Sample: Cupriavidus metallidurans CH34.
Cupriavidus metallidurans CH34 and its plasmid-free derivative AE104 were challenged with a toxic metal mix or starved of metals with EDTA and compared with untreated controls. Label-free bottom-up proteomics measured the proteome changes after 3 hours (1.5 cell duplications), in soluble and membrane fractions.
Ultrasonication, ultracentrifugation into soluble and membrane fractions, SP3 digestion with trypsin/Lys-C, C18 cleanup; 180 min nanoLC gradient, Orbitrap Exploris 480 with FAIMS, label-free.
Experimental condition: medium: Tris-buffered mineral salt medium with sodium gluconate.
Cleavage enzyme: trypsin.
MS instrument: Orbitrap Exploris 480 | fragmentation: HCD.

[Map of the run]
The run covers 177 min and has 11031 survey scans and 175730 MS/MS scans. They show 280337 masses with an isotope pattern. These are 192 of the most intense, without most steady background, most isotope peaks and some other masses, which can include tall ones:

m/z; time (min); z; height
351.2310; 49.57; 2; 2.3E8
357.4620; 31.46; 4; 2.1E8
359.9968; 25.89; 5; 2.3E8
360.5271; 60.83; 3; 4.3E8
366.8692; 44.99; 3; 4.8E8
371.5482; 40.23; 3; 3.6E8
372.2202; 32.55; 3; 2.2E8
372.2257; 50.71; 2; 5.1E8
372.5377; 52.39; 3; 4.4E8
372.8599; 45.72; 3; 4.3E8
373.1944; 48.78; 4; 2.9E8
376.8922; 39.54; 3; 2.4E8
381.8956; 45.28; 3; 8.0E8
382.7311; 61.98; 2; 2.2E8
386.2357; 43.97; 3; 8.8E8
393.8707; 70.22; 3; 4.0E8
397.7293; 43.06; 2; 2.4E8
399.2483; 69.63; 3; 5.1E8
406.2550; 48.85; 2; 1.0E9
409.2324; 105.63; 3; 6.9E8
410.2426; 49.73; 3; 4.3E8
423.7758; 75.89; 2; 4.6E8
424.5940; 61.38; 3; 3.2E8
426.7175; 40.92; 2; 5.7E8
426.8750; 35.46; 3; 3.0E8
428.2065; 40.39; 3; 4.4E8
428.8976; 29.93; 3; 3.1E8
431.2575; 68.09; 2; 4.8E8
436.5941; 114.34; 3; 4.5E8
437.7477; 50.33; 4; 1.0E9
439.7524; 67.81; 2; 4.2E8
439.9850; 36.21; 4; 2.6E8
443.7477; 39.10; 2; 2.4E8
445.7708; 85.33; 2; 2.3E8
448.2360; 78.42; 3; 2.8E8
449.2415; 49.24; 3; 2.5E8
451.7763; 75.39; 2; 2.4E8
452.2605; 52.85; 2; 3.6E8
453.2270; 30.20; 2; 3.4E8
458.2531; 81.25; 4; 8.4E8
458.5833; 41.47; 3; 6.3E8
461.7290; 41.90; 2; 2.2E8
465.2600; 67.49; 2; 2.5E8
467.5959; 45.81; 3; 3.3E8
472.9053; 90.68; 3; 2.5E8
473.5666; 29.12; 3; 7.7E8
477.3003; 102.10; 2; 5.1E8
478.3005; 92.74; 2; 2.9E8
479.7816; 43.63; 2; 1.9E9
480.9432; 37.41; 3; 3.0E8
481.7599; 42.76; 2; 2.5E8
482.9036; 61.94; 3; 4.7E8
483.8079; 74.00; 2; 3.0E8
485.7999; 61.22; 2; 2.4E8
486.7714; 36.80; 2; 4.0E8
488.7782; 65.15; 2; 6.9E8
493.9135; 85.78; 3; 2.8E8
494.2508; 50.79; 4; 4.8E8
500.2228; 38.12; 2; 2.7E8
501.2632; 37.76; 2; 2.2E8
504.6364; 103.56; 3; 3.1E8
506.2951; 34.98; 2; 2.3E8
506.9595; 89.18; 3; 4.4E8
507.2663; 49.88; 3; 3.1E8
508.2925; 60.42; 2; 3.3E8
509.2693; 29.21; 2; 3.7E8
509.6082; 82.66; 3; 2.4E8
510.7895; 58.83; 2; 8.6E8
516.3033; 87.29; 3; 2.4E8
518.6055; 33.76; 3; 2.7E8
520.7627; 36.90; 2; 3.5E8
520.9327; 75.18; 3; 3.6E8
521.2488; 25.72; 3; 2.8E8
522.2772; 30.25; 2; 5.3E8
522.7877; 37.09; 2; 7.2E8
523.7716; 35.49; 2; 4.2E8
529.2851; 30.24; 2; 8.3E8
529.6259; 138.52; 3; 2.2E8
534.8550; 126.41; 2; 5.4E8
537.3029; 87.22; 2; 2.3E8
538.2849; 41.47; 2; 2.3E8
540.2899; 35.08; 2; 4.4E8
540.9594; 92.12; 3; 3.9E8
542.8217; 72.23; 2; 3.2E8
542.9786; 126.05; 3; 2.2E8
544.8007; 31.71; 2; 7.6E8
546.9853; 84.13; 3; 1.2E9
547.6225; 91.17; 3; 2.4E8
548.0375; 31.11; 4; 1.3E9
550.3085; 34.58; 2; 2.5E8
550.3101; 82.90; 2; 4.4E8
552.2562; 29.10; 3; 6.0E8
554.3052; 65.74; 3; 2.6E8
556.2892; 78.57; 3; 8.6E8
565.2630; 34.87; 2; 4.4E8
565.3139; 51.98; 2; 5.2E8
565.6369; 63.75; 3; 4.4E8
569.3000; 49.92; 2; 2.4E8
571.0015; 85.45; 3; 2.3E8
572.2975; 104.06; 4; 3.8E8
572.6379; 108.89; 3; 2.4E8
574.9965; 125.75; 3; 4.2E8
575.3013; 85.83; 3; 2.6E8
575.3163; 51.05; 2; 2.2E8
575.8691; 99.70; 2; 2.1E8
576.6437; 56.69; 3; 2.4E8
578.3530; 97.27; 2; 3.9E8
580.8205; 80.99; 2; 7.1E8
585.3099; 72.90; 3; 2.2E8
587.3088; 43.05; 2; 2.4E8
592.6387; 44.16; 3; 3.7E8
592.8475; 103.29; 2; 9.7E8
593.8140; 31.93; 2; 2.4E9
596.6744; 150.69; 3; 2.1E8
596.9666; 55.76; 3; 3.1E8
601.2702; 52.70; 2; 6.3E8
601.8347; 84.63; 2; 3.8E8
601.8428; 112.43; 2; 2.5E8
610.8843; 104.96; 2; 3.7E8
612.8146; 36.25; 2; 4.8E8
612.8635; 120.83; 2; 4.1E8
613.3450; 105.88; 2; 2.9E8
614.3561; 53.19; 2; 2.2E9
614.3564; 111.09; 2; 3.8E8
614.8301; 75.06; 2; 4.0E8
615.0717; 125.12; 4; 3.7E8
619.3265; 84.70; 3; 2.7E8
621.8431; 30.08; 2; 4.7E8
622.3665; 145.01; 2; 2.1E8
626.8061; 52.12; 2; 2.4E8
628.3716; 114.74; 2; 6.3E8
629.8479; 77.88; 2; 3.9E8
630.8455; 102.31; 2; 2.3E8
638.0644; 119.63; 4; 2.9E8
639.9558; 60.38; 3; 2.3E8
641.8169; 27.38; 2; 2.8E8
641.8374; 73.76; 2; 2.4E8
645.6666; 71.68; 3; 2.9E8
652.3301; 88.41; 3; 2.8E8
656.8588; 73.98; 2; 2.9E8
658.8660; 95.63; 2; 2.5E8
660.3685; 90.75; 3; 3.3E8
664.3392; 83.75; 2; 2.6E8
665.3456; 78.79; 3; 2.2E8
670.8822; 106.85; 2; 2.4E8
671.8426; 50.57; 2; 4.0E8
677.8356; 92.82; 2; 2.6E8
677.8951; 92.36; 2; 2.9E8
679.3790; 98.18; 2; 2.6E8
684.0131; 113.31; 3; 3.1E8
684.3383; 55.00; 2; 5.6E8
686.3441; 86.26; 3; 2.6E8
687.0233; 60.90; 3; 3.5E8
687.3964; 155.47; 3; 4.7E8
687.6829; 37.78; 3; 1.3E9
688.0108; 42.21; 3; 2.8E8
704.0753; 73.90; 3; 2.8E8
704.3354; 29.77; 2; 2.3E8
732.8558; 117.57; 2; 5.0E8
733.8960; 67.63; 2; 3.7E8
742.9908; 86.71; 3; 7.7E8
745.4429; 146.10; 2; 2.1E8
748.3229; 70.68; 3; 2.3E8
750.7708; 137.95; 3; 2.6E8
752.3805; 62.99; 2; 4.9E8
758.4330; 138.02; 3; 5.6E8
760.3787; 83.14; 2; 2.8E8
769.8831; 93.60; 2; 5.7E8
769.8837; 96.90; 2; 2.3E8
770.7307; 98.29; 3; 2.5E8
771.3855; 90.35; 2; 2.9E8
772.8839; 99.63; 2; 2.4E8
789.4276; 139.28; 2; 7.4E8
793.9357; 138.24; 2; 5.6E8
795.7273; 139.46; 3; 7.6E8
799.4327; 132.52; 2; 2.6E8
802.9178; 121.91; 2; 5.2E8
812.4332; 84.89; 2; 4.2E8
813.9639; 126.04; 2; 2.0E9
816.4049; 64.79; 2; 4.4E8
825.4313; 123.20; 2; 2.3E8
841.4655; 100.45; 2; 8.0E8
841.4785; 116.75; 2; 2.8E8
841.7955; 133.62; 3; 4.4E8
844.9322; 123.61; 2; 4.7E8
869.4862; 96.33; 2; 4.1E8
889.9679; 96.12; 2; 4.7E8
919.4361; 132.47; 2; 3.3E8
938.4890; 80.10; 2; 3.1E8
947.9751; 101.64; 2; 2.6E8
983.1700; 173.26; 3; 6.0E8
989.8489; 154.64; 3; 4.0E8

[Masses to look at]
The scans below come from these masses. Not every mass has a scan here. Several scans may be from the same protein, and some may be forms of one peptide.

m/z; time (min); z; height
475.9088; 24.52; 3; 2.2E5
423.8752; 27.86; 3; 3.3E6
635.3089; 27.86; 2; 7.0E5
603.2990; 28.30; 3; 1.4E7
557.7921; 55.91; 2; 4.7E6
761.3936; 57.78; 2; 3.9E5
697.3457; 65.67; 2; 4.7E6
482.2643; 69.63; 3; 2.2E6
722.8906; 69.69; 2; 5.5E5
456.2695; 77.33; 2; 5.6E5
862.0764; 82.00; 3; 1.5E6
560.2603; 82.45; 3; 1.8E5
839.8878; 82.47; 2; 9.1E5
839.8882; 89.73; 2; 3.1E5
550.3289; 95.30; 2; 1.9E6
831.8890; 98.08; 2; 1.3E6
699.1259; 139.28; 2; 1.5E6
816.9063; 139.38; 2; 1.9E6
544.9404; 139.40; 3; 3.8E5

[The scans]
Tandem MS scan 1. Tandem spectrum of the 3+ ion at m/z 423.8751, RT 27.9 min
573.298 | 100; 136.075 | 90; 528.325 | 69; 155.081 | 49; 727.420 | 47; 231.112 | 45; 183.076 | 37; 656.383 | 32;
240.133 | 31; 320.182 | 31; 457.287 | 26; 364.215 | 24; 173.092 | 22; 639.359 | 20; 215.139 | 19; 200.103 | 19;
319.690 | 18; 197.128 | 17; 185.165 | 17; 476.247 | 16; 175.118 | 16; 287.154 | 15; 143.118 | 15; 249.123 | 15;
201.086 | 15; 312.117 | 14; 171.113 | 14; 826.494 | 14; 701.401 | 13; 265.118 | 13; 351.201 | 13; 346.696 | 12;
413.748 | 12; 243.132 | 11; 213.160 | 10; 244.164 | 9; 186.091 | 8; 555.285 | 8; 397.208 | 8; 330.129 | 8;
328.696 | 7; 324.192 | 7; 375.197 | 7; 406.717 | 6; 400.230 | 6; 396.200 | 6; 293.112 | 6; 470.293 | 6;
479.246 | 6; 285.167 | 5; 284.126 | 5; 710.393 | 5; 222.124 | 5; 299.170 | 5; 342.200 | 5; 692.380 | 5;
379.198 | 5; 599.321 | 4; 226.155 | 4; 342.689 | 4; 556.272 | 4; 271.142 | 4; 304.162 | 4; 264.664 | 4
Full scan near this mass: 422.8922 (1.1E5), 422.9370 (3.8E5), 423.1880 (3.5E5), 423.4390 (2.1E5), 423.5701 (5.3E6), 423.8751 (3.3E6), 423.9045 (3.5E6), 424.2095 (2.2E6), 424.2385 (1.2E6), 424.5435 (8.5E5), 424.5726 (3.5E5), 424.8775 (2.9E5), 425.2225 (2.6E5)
Ranked matches: {"EFYEKPTAER": "99%"}
Source protein: Small ribosomal subunit protein bS21B (rpsU2, Q1LK40)
Peak annotations:
mz,ion
573.298,y5
136.075,immonium Y
476.247,y4
175.118,y1
287.154,y5(2+)
249.123,a2
701.401,y6
351.201,y6(2+)
555.285,y5-18
375.197,y3
406.717,y7-18(2+)
342.200,y6-18(2+)
342.689,y6-17(2+)
556.272,y5-17
304.162,y2
Likely interfering peptide: EAEIVAQAGRPK [z=3] - b2 201.086, y2 244.164, b3 330.129, y4 457.287, y5 528.325, y6 656.383, y7 727.420, y8 826.494

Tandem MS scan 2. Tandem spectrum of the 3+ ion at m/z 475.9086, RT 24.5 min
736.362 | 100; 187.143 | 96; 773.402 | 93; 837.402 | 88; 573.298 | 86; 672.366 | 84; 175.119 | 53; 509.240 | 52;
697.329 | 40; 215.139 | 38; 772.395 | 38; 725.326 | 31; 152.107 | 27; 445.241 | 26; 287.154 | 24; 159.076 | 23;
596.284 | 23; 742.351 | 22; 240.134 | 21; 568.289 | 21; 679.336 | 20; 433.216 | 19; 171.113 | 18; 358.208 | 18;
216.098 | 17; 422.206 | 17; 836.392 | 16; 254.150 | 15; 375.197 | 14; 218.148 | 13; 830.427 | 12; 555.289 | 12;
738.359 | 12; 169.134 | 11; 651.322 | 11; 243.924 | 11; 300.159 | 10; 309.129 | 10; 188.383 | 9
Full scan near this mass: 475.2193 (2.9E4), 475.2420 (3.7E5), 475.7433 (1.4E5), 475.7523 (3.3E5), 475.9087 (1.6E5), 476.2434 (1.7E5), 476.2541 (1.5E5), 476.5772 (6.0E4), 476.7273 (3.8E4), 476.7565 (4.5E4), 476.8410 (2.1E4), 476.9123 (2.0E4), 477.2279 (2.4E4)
Relative to scan 1, the neutral mass is about 156.10 Da heavier. The peaks in common include scan 1's y1, y3, y5 and y5(2+).
Ranked matches: {"REFYEKPTAER": "99%"}
Source protein: Small ribosomal subunit protein bS21B (rpsU2, Q1LK40)
Peak annotations:
mz,ion
573.298,y5
175.119,y1
697.329,a5
725.326,b5
287.154,y5(2+)
596.284,b4
568.289,a4
433.216,b3
836.392,b6-17
375.197,y3
830.427,y7
555.289,y5-18

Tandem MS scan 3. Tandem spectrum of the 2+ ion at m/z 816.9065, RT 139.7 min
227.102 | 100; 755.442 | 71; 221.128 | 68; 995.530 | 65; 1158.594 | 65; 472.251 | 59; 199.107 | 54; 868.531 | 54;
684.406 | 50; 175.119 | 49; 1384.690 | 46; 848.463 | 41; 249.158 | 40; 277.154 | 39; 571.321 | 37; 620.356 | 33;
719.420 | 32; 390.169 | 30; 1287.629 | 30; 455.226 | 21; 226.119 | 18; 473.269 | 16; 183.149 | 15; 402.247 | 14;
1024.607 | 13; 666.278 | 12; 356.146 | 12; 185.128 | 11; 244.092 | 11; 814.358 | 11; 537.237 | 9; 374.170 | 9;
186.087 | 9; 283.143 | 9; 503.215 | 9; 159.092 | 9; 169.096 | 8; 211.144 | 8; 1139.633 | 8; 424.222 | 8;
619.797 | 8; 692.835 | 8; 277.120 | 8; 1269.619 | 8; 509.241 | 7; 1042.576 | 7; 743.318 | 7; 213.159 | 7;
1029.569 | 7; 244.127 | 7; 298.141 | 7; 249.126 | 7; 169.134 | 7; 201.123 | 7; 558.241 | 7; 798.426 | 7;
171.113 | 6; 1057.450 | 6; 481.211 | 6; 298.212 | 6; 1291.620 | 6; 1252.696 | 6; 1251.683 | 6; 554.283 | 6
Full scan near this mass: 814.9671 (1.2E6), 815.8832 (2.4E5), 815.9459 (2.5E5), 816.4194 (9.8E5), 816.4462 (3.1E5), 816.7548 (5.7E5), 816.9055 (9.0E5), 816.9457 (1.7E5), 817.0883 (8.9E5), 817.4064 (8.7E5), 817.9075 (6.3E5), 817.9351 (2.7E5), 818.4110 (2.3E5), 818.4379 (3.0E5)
Ranked matches: {"TFPEYFEVFAGVAR": "99%"}
Source protein: 3-phosphoshikimate 1-carboxyvinyltransferase (aroA, Q1LQH1)
Peak annotations:
mz,ion
221.128,a2
995.530,y9
1158.594,y10
175.119,y1
1384.690,y12
848.463,y8
620.356,y6
719.420,y7
390.169,int. PEY
1287.629,y11
402.247,y4
666.278,int. PEYFE
537.237,int. FPEY
374.170,int. FPE
1269.619,y11-18
249.126,b2
Likely interfering peptide: IYFPEETTANAADGVLALVPAER [z=3] - b2 277.154, b3 424.222, y4 472.251, y5 571.321, y6 684.406, y7 755.442, y8 868.531

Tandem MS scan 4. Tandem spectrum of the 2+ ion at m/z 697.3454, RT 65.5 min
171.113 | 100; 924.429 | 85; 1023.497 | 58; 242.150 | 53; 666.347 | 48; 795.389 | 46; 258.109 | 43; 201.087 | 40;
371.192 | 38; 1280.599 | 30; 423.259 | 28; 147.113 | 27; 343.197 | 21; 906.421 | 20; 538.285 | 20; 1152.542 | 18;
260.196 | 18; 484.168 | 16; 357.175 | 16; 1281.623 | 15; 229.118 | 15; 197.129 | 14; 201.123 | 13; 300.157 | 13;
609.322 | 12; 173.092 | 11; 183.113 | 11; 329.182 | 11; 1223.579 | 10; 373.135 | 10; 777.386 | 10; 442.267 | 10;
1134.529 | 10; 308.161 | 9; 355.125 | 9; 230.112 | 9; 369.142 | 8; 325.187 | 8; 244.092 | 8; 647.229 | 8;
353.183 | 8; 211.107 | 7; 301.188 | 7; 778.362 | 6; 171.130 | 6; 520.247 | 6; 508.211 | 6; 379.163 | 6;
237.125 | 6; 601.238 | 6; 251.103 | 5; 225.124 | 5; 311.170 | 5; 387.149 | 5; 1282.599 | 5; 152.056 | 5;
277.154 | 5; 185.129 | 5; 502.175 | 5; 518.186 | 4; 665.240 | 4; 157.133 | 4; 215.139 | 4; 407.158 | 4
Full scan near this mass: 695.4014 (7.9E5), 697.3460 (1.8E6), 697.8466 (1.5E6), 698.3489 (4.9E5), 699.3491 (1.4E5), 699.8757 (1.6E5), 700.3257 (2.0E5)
Ranked matches: {"LGAEVEEGADYLK": "99%"}
Source protein: 3-phosphoshikimate 1-carboxyvinyltransferase (aroA, Q1LQH1)
Peak annotations:
mz,ion
171.113,b2
924.429,y8
1023.497,y9
242.150,b3
666.347,y6
795.389,y7
258.109,int. GAE
201.087,int. AE
371.192,b4
1280.599,y12
423.259,y3
147.113,y1
343.197,a4
906.421,y8-18
538.285,y4
1152.542,y10
260.196,y2
357.175,int. GAEV
229.118,int. EV
201.123,int. EV-28
300.157,int. AEV
609.322,y5
173.092,int. AE-28
1223.579,y11
373.135,int. EGAD
1134.529,y10-18
244.092,int. GAD
353.183,b4-18
211.107,int. EV-18
778.362,y7-17
387.149,int. EEGA
277.154,int. YL
407.158,int. GADY

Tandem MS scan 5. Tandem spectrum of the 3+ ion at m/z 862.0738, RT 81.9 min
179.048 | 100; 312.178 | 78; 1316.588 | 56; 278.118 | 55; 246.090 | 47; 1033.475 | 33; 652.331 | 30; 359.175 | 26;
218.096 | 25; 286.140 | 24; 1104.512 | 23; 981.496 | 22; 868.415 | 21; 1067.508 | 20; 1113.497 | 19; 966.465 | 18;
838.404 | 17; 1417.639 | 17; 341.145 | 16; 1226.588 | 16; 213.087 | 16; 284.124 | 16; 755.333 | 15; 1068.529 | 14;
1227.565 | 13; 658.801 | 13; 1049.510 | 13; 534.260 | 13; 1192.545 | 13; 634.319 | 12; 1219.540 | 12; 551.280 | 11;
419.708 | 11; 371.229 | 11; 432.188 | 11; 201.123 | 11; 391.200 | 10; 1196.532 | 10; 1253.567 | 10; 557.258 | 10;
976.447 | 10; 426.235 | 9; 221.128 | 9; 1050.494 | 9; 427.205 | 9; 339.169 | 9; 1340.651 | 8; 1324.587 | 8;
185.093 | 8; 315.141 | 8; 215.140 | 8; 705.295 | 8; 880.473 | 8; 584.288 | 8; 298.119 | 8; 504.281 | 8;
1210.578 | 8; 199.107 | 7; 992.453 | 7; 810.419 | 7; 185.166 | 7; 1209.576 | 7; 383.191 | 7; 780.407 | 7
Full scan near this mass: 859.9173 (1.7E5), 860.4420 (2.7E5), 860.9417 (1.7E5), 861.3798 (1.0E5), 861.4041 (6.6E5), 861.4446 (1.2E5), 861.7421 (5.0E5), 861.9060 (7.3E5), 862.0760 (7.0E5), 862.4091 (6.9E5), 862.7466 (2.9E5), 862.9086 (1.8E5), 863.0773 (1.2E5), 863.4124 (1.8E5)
Ranked matches: {"VTPPTSPATWQTPDAGIGTYDDHR isolated at M+1": "80%", "VTPPTSPATWQ[+0.9840]TPDAGIGTYDDHR": "10%"}
Source protein: 3-phosphoshikimate 1-carboxyvinyltransferase (aroA, Q1LQH1)
Peak annotations (top candidate):
mz,ion
312.178,y2
1316.588,y12
1033.475,y9
359.175,int. ATW
286.140,int. PTS
1104.512,y10
1417.639,y13
341.145,int. PDAG
284.124,int. PDA
658.801,y12(2+)
1219.540,y11
551.280,int. PPTSPA
432.188,y7(2+)
201.123,b2
1196.532,b23-17(2+)
976.447,y8
427.205,y3
705.295,y5
584.288,int. PATWQ
992.453,y18-17(2+)
383.191,int. PPTS

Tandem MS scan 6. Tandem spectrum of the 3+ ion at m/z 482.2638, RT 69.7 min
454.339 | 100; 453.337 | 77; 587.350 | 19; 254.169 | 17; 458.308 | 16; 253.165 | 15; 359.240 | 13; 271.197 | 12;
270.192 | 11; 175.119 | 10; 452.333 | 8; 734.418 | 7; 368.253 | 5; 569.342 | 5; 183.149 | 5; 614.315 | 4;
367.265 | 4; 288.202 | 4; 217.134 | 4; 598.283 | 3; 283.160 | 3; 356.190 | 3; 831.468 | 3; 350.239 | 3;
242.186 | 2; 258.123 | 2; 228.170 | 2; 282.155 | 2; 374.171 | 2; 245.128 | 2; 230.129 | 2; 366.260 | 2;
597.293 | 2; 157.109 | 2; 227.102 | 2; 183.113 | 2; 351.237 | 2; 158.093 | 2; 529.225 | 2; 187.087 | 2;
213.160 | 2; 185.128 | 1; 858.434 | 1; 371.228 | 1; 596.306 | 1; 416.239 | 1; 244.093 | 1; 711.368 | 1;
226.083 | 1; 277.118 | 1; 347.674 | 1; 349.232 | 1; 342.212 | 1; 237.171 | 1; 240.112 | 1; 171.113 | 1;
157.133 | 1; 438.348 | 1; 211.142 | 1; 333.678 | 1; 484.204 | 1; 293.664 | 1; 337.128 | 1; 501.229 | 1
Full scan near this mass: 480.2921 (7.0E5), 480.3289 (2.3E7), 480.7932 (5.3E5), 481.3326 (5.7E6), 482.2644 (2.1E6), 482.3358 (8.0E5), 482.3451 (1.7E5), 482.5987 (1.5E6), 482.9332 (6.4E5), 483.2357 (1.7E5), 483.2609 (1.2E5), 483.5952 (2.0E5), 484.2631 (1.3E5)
Ranked matches: {"LKENEPFEVALR": "99%"}
Source protein: Small ribosomal subunit protein bS21B (rpsU2, Q1LK40)
Peak annotations:
mz,ion
587.350,y5
458.308,y4
359.240,y3
270.192,y2-18
175.119,y1
734.418,y6
569.342,y5-18
614.315,b5
288.202,y2
356.190,b6(2+)
831.468,y7
242.186,b2
374.171,int. EPF
157.109,y1-18
158.093,y1-17
858.434,b7
371.228,b3
596.306,b5-18
416.239,y7(2+)
711.368,b6
347.674,b6-17(2+)
342.212,y3-17
501.229,int. KENE

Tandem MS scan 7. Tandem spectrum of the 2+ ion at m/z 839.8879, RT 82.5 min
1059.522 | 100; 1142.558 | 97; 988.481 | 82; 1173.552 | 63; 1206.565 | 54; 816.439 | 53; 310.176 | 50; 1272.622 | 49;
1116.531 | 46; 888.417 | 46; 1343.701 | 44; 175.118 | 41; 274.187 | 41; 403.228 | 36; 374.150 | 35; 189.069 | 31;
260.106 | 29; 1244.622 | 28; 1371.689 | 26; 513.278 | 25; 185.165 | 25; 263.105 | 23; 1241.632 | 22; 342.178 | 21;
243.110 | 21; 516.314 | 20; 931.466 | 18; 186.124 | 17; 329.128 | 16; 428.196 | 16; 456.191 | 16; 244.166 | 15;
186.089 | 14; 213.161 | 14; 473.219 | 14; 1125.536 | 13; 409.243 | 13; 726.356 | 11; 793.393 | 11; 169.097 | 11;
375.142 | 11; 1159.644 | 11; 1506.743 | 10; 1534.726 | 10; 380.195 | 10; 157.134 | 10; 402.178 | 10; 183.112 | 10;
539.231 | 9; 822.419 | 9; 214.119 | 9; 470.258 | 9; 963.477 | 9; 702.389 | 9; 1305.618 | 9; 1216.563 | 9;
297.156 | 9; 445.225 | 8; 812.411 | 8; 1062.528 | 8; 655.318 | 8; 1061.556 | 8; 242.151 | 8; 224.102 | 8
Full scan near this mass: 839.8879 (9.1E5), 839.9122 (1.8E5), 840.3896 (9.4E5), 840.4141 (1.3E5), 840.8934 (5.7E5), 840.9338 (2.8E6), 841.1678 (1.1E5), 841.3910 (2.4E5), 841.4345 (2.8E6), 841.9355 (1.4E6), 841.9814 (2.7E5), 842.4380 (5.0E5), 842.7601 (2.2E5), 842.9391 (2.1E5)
Ranked matches: {"MGANVM[+15.9949]AGDNWIEVR": "99%"}
Source protein: 3-phosphoshikimate 1-carboxyvinyltransferase (aroA, Q1LQH1)
Peak annotations:
mz,ion
1059.522,y9
1142.558,y10-64
988.481,y8
1206.565,y10
816.439,y6
175.118,y1
274.187,y2
403.228,y3
374.150,b4
189.069,b2
260.106,b3
1241.632,y11-64
342.178,int. GANV
243.110,int. GAN
516.314,y4
931.466,y7
456.191,b5-17
473.219,b5
702.389,y5
1305.618,y11
445.225,a5

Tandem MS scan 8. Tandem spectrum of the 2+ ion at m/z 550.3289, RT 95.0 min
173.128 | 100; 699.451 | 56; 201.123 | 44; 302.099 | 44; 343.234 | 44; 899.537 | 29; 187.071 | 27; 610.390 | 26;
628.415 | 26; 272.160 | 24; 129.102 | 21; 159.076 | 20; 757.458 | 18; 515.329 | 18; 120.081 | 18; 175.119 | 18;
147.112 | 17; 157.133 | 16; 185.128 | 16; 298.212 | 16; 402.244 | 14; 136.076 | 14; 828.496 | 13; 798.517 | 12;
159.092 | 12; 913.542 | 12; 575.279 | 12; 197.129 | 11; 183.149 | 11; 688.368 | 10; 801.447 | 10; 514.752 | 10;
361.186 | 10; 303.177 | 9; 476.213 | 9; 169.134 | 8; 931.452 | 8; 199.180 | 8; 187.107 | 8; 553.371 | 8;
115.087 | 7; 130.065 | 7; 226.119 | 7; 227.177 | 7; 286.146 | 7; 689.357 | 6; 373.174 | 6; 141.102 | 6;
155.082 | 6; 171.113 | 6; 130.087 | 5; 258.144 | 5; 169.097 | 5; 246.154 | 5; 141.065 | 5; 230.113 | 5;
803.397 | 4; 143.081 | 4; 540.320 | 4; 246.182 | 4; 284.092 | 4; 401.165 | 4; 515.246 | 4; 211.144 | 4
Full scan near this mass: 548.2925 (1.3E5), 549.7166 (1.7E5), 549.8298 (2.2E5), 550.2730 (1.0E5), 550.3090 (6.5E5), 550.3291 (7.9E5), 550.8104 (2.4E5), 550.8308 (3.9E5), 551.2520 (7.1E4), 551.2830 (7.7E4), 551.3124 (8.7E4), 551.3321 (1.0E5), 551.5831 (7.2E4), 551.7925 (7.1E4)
Ranked matches: {"SLAAFGPLPVK": "99%"}
Source protein: 3-phosphoshikimate 1-carboxyvinyltransferase (aroA, Q1LQH1)
Peak annotations:
mz,ion
173.128,a2
201.123,b2
343.234,y3
899.537,y9
610.390,y6
272.160,b3
129.102,y1-18
757.458,y7
120.081,immonium F
147.112,y1
828.496,y8
553.371,y5
130.087,y1-17
246.182,y2

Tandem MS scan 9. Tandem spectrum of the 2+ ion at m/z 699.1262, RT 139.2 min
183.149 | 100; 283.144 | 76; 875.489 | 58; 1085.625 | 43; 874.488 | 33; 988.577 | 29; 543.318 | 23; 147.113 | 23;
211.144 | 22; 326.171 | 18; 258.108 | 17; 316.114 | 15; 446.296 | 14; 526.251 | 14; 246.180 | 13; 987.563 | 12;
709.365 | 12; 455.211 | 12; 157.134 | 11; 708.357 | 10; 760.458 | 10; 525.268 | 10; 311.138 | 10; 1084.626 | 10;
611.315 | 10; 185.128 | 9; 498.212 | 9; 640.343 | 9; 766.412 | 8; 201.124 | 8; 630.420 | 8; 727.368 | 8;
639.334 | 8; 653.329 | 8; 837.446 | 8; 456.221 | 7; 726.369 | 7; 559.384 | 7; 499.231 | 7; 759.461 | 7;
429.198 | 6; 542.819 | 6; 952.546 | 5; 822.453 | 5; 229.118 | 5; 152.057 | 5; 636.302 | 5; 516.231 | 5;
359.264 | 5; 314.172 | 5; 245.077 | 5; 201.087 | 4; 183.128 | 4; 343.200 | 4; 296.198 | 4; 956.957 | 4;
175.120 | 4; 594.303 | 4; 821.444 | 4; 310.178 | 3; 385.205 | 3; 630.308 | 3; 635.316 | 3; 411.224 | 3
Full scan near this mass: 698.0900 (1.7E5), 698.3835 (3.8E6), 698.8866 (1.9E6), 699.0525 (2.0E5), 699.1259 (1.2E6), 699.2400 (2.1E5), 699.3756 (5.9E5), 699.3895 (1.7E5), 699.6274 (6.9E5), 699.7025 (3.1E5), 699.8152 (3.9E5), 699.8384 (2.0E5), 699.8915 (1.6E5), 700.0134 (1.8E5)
Ranked matches: no reliable match
Part of the spectrum fits: FYPIDEALSLVK [z=2] - y1 147.113, y2 246.180, b2 311.138, y3 359.264, y4 446.296, y5 559.384, y6 630.420, b5 636.302, y7 759.461, y8 874.488, y10 1084.626

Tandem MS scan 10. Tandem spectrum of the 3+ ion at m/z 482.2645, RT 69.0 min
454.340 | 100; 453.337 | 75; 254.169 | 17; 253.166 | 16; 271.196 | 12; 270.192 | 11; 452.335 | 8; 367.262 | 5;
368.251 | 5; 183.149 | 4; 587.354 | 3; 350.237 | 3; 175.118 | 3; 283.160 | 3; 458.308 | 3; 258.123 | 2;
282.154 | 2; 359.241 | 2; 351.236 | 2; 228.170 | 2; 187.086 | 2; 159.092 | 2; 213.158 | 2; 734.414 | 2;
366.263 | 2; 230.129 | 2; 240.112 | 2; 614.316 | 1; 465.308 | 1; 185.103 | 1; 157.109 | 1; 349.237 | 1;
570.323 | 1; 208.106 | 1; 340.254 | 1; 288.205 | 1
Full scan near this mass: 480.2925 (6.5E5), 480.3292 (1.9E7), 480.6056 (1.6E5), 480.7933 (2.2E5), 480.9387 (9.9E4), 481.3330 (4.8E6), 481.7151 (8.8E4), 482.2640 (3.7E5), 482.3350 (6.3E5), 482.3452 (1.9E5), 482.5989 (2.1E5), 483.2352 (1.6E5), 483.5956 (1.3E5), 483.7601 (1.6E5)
Same precursor as scan 6. Shared peaks include scan 6's b5, y1, y2, y3, y4, y5 and y6.
Ranked matches: {"LKENEPFEVALR": "90%"}
Source protein: Small ribosomal subunit protein bS21B (rpsU2, Q1LK40)
Peak annotations:
mz,ion
270.192,y2-18
587.354,y5
175.118,y1
458.308,y4
359.241,y3
734.414,y6
614.316,b5
157.109,y1-18
570.323,y5-17
288.205,y2

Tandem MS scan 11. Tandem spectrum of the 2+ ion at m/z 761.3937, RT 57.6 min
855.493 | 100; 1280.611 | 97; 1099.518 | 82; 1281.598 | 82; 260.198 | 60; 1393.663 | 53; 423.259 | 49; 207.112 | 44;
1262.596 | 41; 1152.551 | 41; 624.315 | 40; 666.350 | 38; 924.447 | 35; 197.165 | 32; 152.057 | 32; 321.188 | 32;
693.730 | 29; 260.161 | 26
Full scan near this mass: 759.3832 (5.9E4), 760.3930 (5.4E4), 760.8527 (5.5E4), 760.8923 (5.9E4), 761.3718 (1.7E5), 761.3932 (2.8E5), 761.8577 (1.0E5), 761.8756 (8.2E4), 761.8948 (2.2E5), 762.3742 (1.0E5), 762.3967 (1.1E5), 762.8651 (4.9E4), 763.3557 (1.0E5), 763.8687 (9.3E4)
Compared with scan 4, the neutral mass is about 128.10 Da heavier. The peaks in common include that scan's y2, y3, y6, y8, y10 and y12.
Ranked matches: {"KLGAEVEEGADYLK": "99%"}
Source protein: 3-phosphoshikimate 1-carboxyvinyltransferase (aroA, Q1LQH1)
Peak annotations:
mz,ion
1280.611,y12
1099.518,b11
260.198,y2
423.259,y3
1262.596,b12
1152.551,y10
666.350,y6
924.447,y8

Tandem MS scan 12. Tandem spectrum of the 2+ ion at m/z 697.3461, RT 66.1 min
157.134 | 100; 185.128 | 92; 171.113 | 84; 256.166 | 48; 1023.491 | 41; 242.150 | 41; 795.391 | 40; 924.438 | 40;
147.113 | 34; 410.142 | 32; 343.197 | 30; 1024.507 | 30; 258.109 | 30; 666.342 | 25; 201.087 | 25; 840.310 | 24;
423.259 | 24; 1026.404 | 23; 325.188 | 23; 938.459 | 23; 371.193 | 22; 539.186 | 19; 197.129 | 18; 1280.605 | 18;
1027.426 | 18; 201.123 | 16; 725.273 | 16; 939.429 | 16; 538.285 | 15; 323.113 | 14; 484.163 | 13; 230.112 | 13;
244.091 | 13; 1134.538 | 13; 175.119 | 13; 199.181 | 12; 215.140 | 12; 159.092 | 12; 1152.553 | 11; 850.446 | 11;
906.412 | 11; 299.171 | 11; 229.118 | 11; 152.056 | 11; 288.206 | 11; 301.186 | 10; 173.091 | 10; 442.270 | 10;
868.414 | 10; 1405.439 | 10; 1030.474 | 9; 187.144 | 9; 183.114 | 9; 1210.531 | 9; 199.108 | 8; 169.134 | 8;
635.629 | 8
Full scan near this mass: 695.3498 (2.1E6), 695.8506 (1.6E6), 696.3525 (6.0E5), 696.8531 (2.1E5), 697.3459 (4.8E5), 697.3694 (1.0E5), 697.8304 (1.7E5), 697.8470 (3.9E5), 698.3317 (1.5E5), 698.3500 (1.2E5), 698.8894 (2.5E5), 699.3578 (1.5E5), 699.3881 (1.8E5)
The same precursor as scan 4. Shared peaks include scan 4's y3, y4, y6, y7, y8, y9, y10 and y12.
Ranked matches: {"LGAEVEEGADYLK": "99%"}
Source protein: 3-phosphoshikimate 1-carboxyvinyltransferase (aroA, Q1LQH1)
Peak annotations:
mz,ion
171.113,b2
1023.491,y9
242.150,b3
795.391,y7
924.438,y8
147.113,y1
343.197,a4
258.109,int. GAE
666.342,y6
423.259,y3
371.193,b4
1280.605,y12
538.285,y4
1134.538,y10-18
1152.553,y10
906.412,y8-18

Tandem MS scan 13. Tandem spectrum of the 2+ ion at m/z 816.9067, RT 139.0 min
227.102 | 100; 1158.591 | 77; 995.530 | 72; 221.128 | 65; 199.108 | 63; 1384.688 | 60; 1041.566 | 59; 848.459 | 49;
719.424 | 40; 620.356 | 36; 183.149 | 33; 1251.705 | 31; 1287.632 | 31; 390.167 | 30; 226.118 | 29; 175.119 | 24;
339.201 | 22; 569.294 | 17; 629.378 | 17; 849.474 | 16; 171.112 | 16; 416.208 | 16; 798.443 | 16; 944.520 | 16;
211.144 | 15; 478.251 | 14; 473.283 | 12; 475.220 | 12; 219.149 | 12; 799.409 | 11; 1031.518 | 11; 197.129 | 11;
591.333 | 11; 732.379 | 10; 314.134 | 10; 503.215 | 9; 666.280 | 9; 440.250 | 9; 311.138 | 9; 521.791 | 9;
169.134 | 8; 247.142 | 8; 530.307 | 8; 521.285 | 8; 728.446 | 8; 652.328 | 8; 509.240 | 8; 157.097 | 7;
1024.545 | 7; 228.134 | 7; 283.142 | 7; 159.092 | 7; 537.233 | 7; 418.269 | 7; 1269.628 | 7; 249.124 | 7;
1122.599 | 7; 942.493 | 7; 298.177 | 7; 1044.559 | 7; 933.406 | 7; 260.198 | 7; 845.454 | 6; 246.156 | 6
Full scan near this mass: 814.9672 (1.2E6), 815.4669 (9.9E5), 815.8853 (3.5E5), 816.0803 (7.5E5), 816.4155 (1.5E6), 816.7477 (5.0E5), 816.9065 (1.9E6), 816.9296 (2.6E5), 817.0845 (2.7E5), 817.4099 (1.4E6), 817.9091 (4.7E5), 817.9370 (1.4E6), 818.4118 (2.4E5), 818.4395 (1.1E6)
Same precursor as scan 3. Shared peaks include that scan's y1, y6, y7, y8, y9, y10, y11 and y12.
Ranked matches: {"TFPEYFEVFAGVAR": "99%"}
Source protein: 3-phosphoshikimate 1-carboxyvinyltransferase (aroA, Q1LQH1)
Peak annotations:
mz,ion
1158.591,y10
995.530,y9
221.128,a2
1384.688,y12
848.459,y8
719.424,y7
620.356,y6
1287.632,y11
390.167,int. PEY
175.119,y1
473.283,y5
475.220,b4
666.280,int. PEYFE
228.134,int. AGV
537.233,int. FPEY
1269.628,y11-18
249.124,b2
246.156,y2
Likely interfering peptide: SGGTMAAELDYVPLPESVVNQIR [z=3] - y4 530.307, y8 944.520, y9 1041.566, y11 1251.705

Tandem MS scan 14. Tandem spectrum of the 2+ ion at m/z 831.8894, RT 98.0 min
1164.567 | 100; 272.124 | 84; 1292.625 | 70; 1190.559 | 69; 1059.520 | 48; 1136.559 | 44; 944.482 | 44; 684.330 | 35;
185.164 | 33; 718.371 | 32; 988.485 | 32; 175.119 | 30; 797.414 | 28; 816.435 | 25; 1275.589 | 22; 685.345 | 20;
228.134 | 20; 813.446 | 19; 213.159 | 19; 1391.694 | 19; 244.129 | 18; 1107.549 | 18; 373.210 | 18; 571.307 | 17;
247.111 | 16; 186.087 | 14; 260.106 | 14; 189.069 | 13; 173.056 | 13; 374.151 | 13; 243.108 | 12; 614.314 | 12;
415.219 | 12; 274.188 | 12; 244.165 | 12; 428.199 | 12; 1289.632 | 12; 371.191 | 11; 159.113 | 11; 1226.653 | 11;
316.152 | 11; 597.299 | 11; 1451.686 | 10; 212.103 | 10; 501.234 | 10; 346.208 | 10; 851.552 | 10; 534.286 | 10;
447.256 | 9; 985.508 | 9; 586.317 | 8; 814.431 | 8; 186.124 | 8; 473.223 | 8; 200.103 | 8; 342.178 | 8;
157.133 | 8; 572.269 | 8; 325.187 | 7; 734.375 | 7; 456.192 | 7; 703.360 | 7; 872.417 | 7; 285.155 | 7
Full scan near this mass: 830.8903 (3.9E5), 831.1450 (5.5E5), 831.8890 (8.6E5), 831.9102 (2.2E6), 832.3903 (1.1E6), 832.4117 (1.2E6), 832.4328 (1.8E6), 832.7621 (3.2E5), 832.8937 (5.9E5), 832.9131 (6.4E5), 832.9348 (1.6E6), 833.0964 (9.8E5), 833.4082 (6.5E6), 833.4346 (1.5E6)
Against scan 7, the neutral mass is about 16.00 Da lighter. The peaks in common include that scan's b3, b4, b5, y1, y2, y6, y8 and y9. Shifted by that mass: that scan's y10 to 1190.559, y11 to 1289.632.
Ranked matches: {"MGANVMAGDNWIEVR": "99%"}
Source protein: 3-phosphoshikimate 1-carboxyvinyltransferase (aroA, Q1LQH1)
Peak annotations:
mz,ion
1190.559,y10
1059.520,y9
988.485,y8
175.119,y1
816.435,y6
260.106,b3
189.069,b2
374.151,b4
243.108,int. GAN
274.188,y2
1289.632,y11
473.223,b5
342.178,int. GANV
456.192,b5-17
285.155,int. ANV
Likely interfering peptide: DGVVQGYFLSTYSAR [z=2] - b2 173.056, b3 272.124, b4 371.191, y5 597.299, y6 684.330, y7 797.414, y8 944.482, y9 1107.549, y10 1164.567, y11 1292.625, y12 1391.694

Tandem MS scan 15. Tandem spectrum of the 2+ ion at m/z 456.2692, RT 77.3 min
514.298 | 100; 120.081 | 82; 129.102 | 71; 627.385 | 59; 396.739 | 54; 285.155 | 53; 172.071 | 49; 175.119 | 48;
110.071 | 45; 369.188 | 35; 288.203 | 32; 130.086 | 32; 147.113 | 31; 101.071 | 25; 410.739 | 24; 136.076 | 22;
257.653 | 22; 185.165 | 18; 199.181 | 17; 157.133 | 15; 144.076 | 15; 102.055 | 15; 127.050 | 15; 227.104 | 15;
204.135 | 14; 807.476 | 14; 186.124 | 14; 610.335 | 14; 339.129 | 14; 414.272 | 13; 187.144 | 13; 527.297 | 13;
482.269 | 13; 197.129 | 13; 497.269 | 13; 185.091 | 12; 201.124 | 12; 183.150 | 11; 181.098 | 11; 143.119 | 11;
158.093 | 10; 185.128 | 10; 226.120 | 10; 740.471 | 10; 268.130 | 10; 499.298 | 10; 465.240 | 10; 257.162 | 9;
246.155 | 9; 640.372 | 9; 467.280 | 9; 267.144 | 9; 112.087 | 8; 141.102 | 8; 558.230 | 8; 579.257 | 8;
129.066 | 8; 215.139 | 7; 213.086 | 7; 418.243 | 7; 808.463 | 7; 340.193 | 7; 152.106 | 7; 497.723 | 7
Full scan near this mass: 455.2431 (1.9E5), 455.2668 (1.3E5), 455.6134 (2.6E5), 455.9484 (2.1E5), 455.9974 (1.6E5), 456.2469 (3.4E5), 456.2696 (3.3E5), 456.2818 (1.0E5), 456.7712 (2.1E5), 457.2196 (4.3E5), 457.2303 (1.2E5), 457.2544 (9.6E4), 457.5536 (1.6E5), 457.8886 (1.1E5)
Ranked matches: {"NGLLPELR": "98%"}
Source protein: Small ribosomal subunit protein bS21B (rpsU2, Q1LK40)
Peak annotations:
mz,ion
514.298,y4
627.385,y5
285.155,b3
172.071,b2
175.119,y1
288.203,y2
257.653,y4(2+)
144.076,a2
102.055,immonium E
497.269,y4-17
158.093,y1-17
740.471,y6
268.130,b3-17
257.162,a3
267.144,b3-18
112.087,immonium R-17

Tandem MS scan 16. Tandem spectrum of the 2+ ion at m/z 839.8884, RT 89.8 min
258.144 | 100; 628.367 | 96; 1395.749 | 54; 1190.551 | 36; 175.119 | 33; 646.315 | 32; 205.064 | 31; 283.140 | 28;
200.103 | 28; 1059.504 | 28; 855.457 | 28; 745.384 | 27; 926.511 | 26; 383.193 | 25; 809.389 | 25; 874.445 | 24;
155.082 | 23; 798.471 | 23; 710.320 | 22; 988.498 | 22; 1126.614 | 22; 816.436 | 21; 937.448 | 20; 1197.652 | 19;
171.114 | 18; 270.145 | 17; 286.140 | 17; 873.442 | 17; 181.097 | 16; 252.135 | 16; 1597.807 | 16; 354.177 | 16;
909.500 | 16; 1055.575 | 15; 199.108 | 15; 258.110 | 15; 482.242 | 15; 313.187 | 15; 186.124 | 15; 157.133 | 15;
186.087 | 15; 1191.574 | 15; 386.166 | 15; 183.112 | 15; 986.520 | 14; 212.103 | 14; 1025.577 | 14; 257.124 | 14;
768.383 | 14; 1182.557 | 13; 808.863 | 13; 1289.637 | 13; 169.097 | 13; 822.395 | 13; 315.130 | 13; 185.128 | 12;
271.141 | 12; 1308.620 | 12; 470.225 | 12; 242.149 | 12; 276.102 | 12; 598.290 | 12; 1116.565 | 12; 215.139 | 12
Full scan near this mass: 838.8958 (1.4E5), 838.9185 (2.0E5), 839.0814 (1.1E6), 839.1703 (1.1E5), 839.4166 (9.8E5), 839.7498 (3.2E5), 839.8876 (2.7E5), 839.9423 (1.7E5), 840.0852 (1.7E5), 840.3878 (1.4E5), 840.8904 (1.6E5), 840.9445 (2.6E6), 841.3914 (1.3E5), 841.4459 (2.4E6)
Same precursor as scan 7, but 7 min later. A modification may sit on another residue here, which would move the fragments between the two sites. Recurring here: that scan's y1, y6, y8 and y9.
Ranked matches: {"M[+15.9949]GANVMAGDNWIEVR": "90%"}
Source protein: 3-phosphoshikimate 1-carboxyvinyltransferase (aroA, Q1LQH1)
Peak annotations:
mz,ion
1190.551,y10
175.119,y1
205.064,b2
1059.504,y9
988.498,y8
816.436,y6
212.103,b3-64
1289.637,y11
276.102,b3

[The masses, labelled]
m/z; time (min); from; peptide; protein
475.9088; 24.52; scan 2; REFYEKPTAER; rpsU2
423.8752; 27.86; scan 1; EFYEKPTAER; rpsU2
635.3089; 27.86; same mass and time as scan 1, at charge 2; EFYEKPTAER; rpsU2
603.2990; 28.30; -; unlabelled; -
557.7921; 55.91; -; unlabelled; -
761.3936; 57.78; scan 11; KLGAEVEEGADYLK; aroA
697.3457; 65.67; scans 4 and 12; LGAEVEEGADYLK; aroA
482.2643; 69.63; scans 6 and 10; LKENEPFEVALR; rpsU2
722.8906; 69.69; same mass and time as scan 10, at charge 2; LKENEPFEVALR; rpsU2
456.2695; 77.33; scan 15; NGLLPELR; rpsU2
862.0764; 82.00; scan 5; VTPPTSPATWQTPDAGIGTYDDHR isolated at M+1 (uncertain); aroA
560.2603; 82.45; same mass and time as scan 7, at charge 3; MGANVM[+15.9949]AGDNWIEVR; aroA
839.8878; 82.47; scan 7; MGANVM[+15.9949]AGDNWIEVR; aroA
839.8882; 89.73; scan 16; M[+15.9949]GANVMAGDNWIEVR; aroA
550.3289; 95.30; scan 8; SLAAFGPLPVK; aroA
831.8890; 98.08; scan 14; MGANVMAGDNWIEVR; aroA
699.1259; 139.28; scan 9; unlabelled; -
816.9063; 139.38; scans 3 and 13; TFPEYFEVFAGVAR; aroA
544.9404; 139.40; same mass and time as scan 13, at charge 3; TFPEYFEVFAGVAR; aroA

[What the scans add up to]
- Scans 1, 2, 6, 10 and 15: 4 peptides of Small ribosomal subunit protein bS21B (rpsU2, Q1LK40). These scans cover residues 6-17, 26-33 and 35-45 of its 70 residues.
- Scans 3, 4, 5, 7, 8, 11, 12, 13, 14 and 16: 6 peptides of 3-phosphoshikimate 1-carboxyvinyltransferase (aroA, Q1LQH1). These scans cover residues 300-314, 376-413, 419-429 and 439-452 of its 452 residues.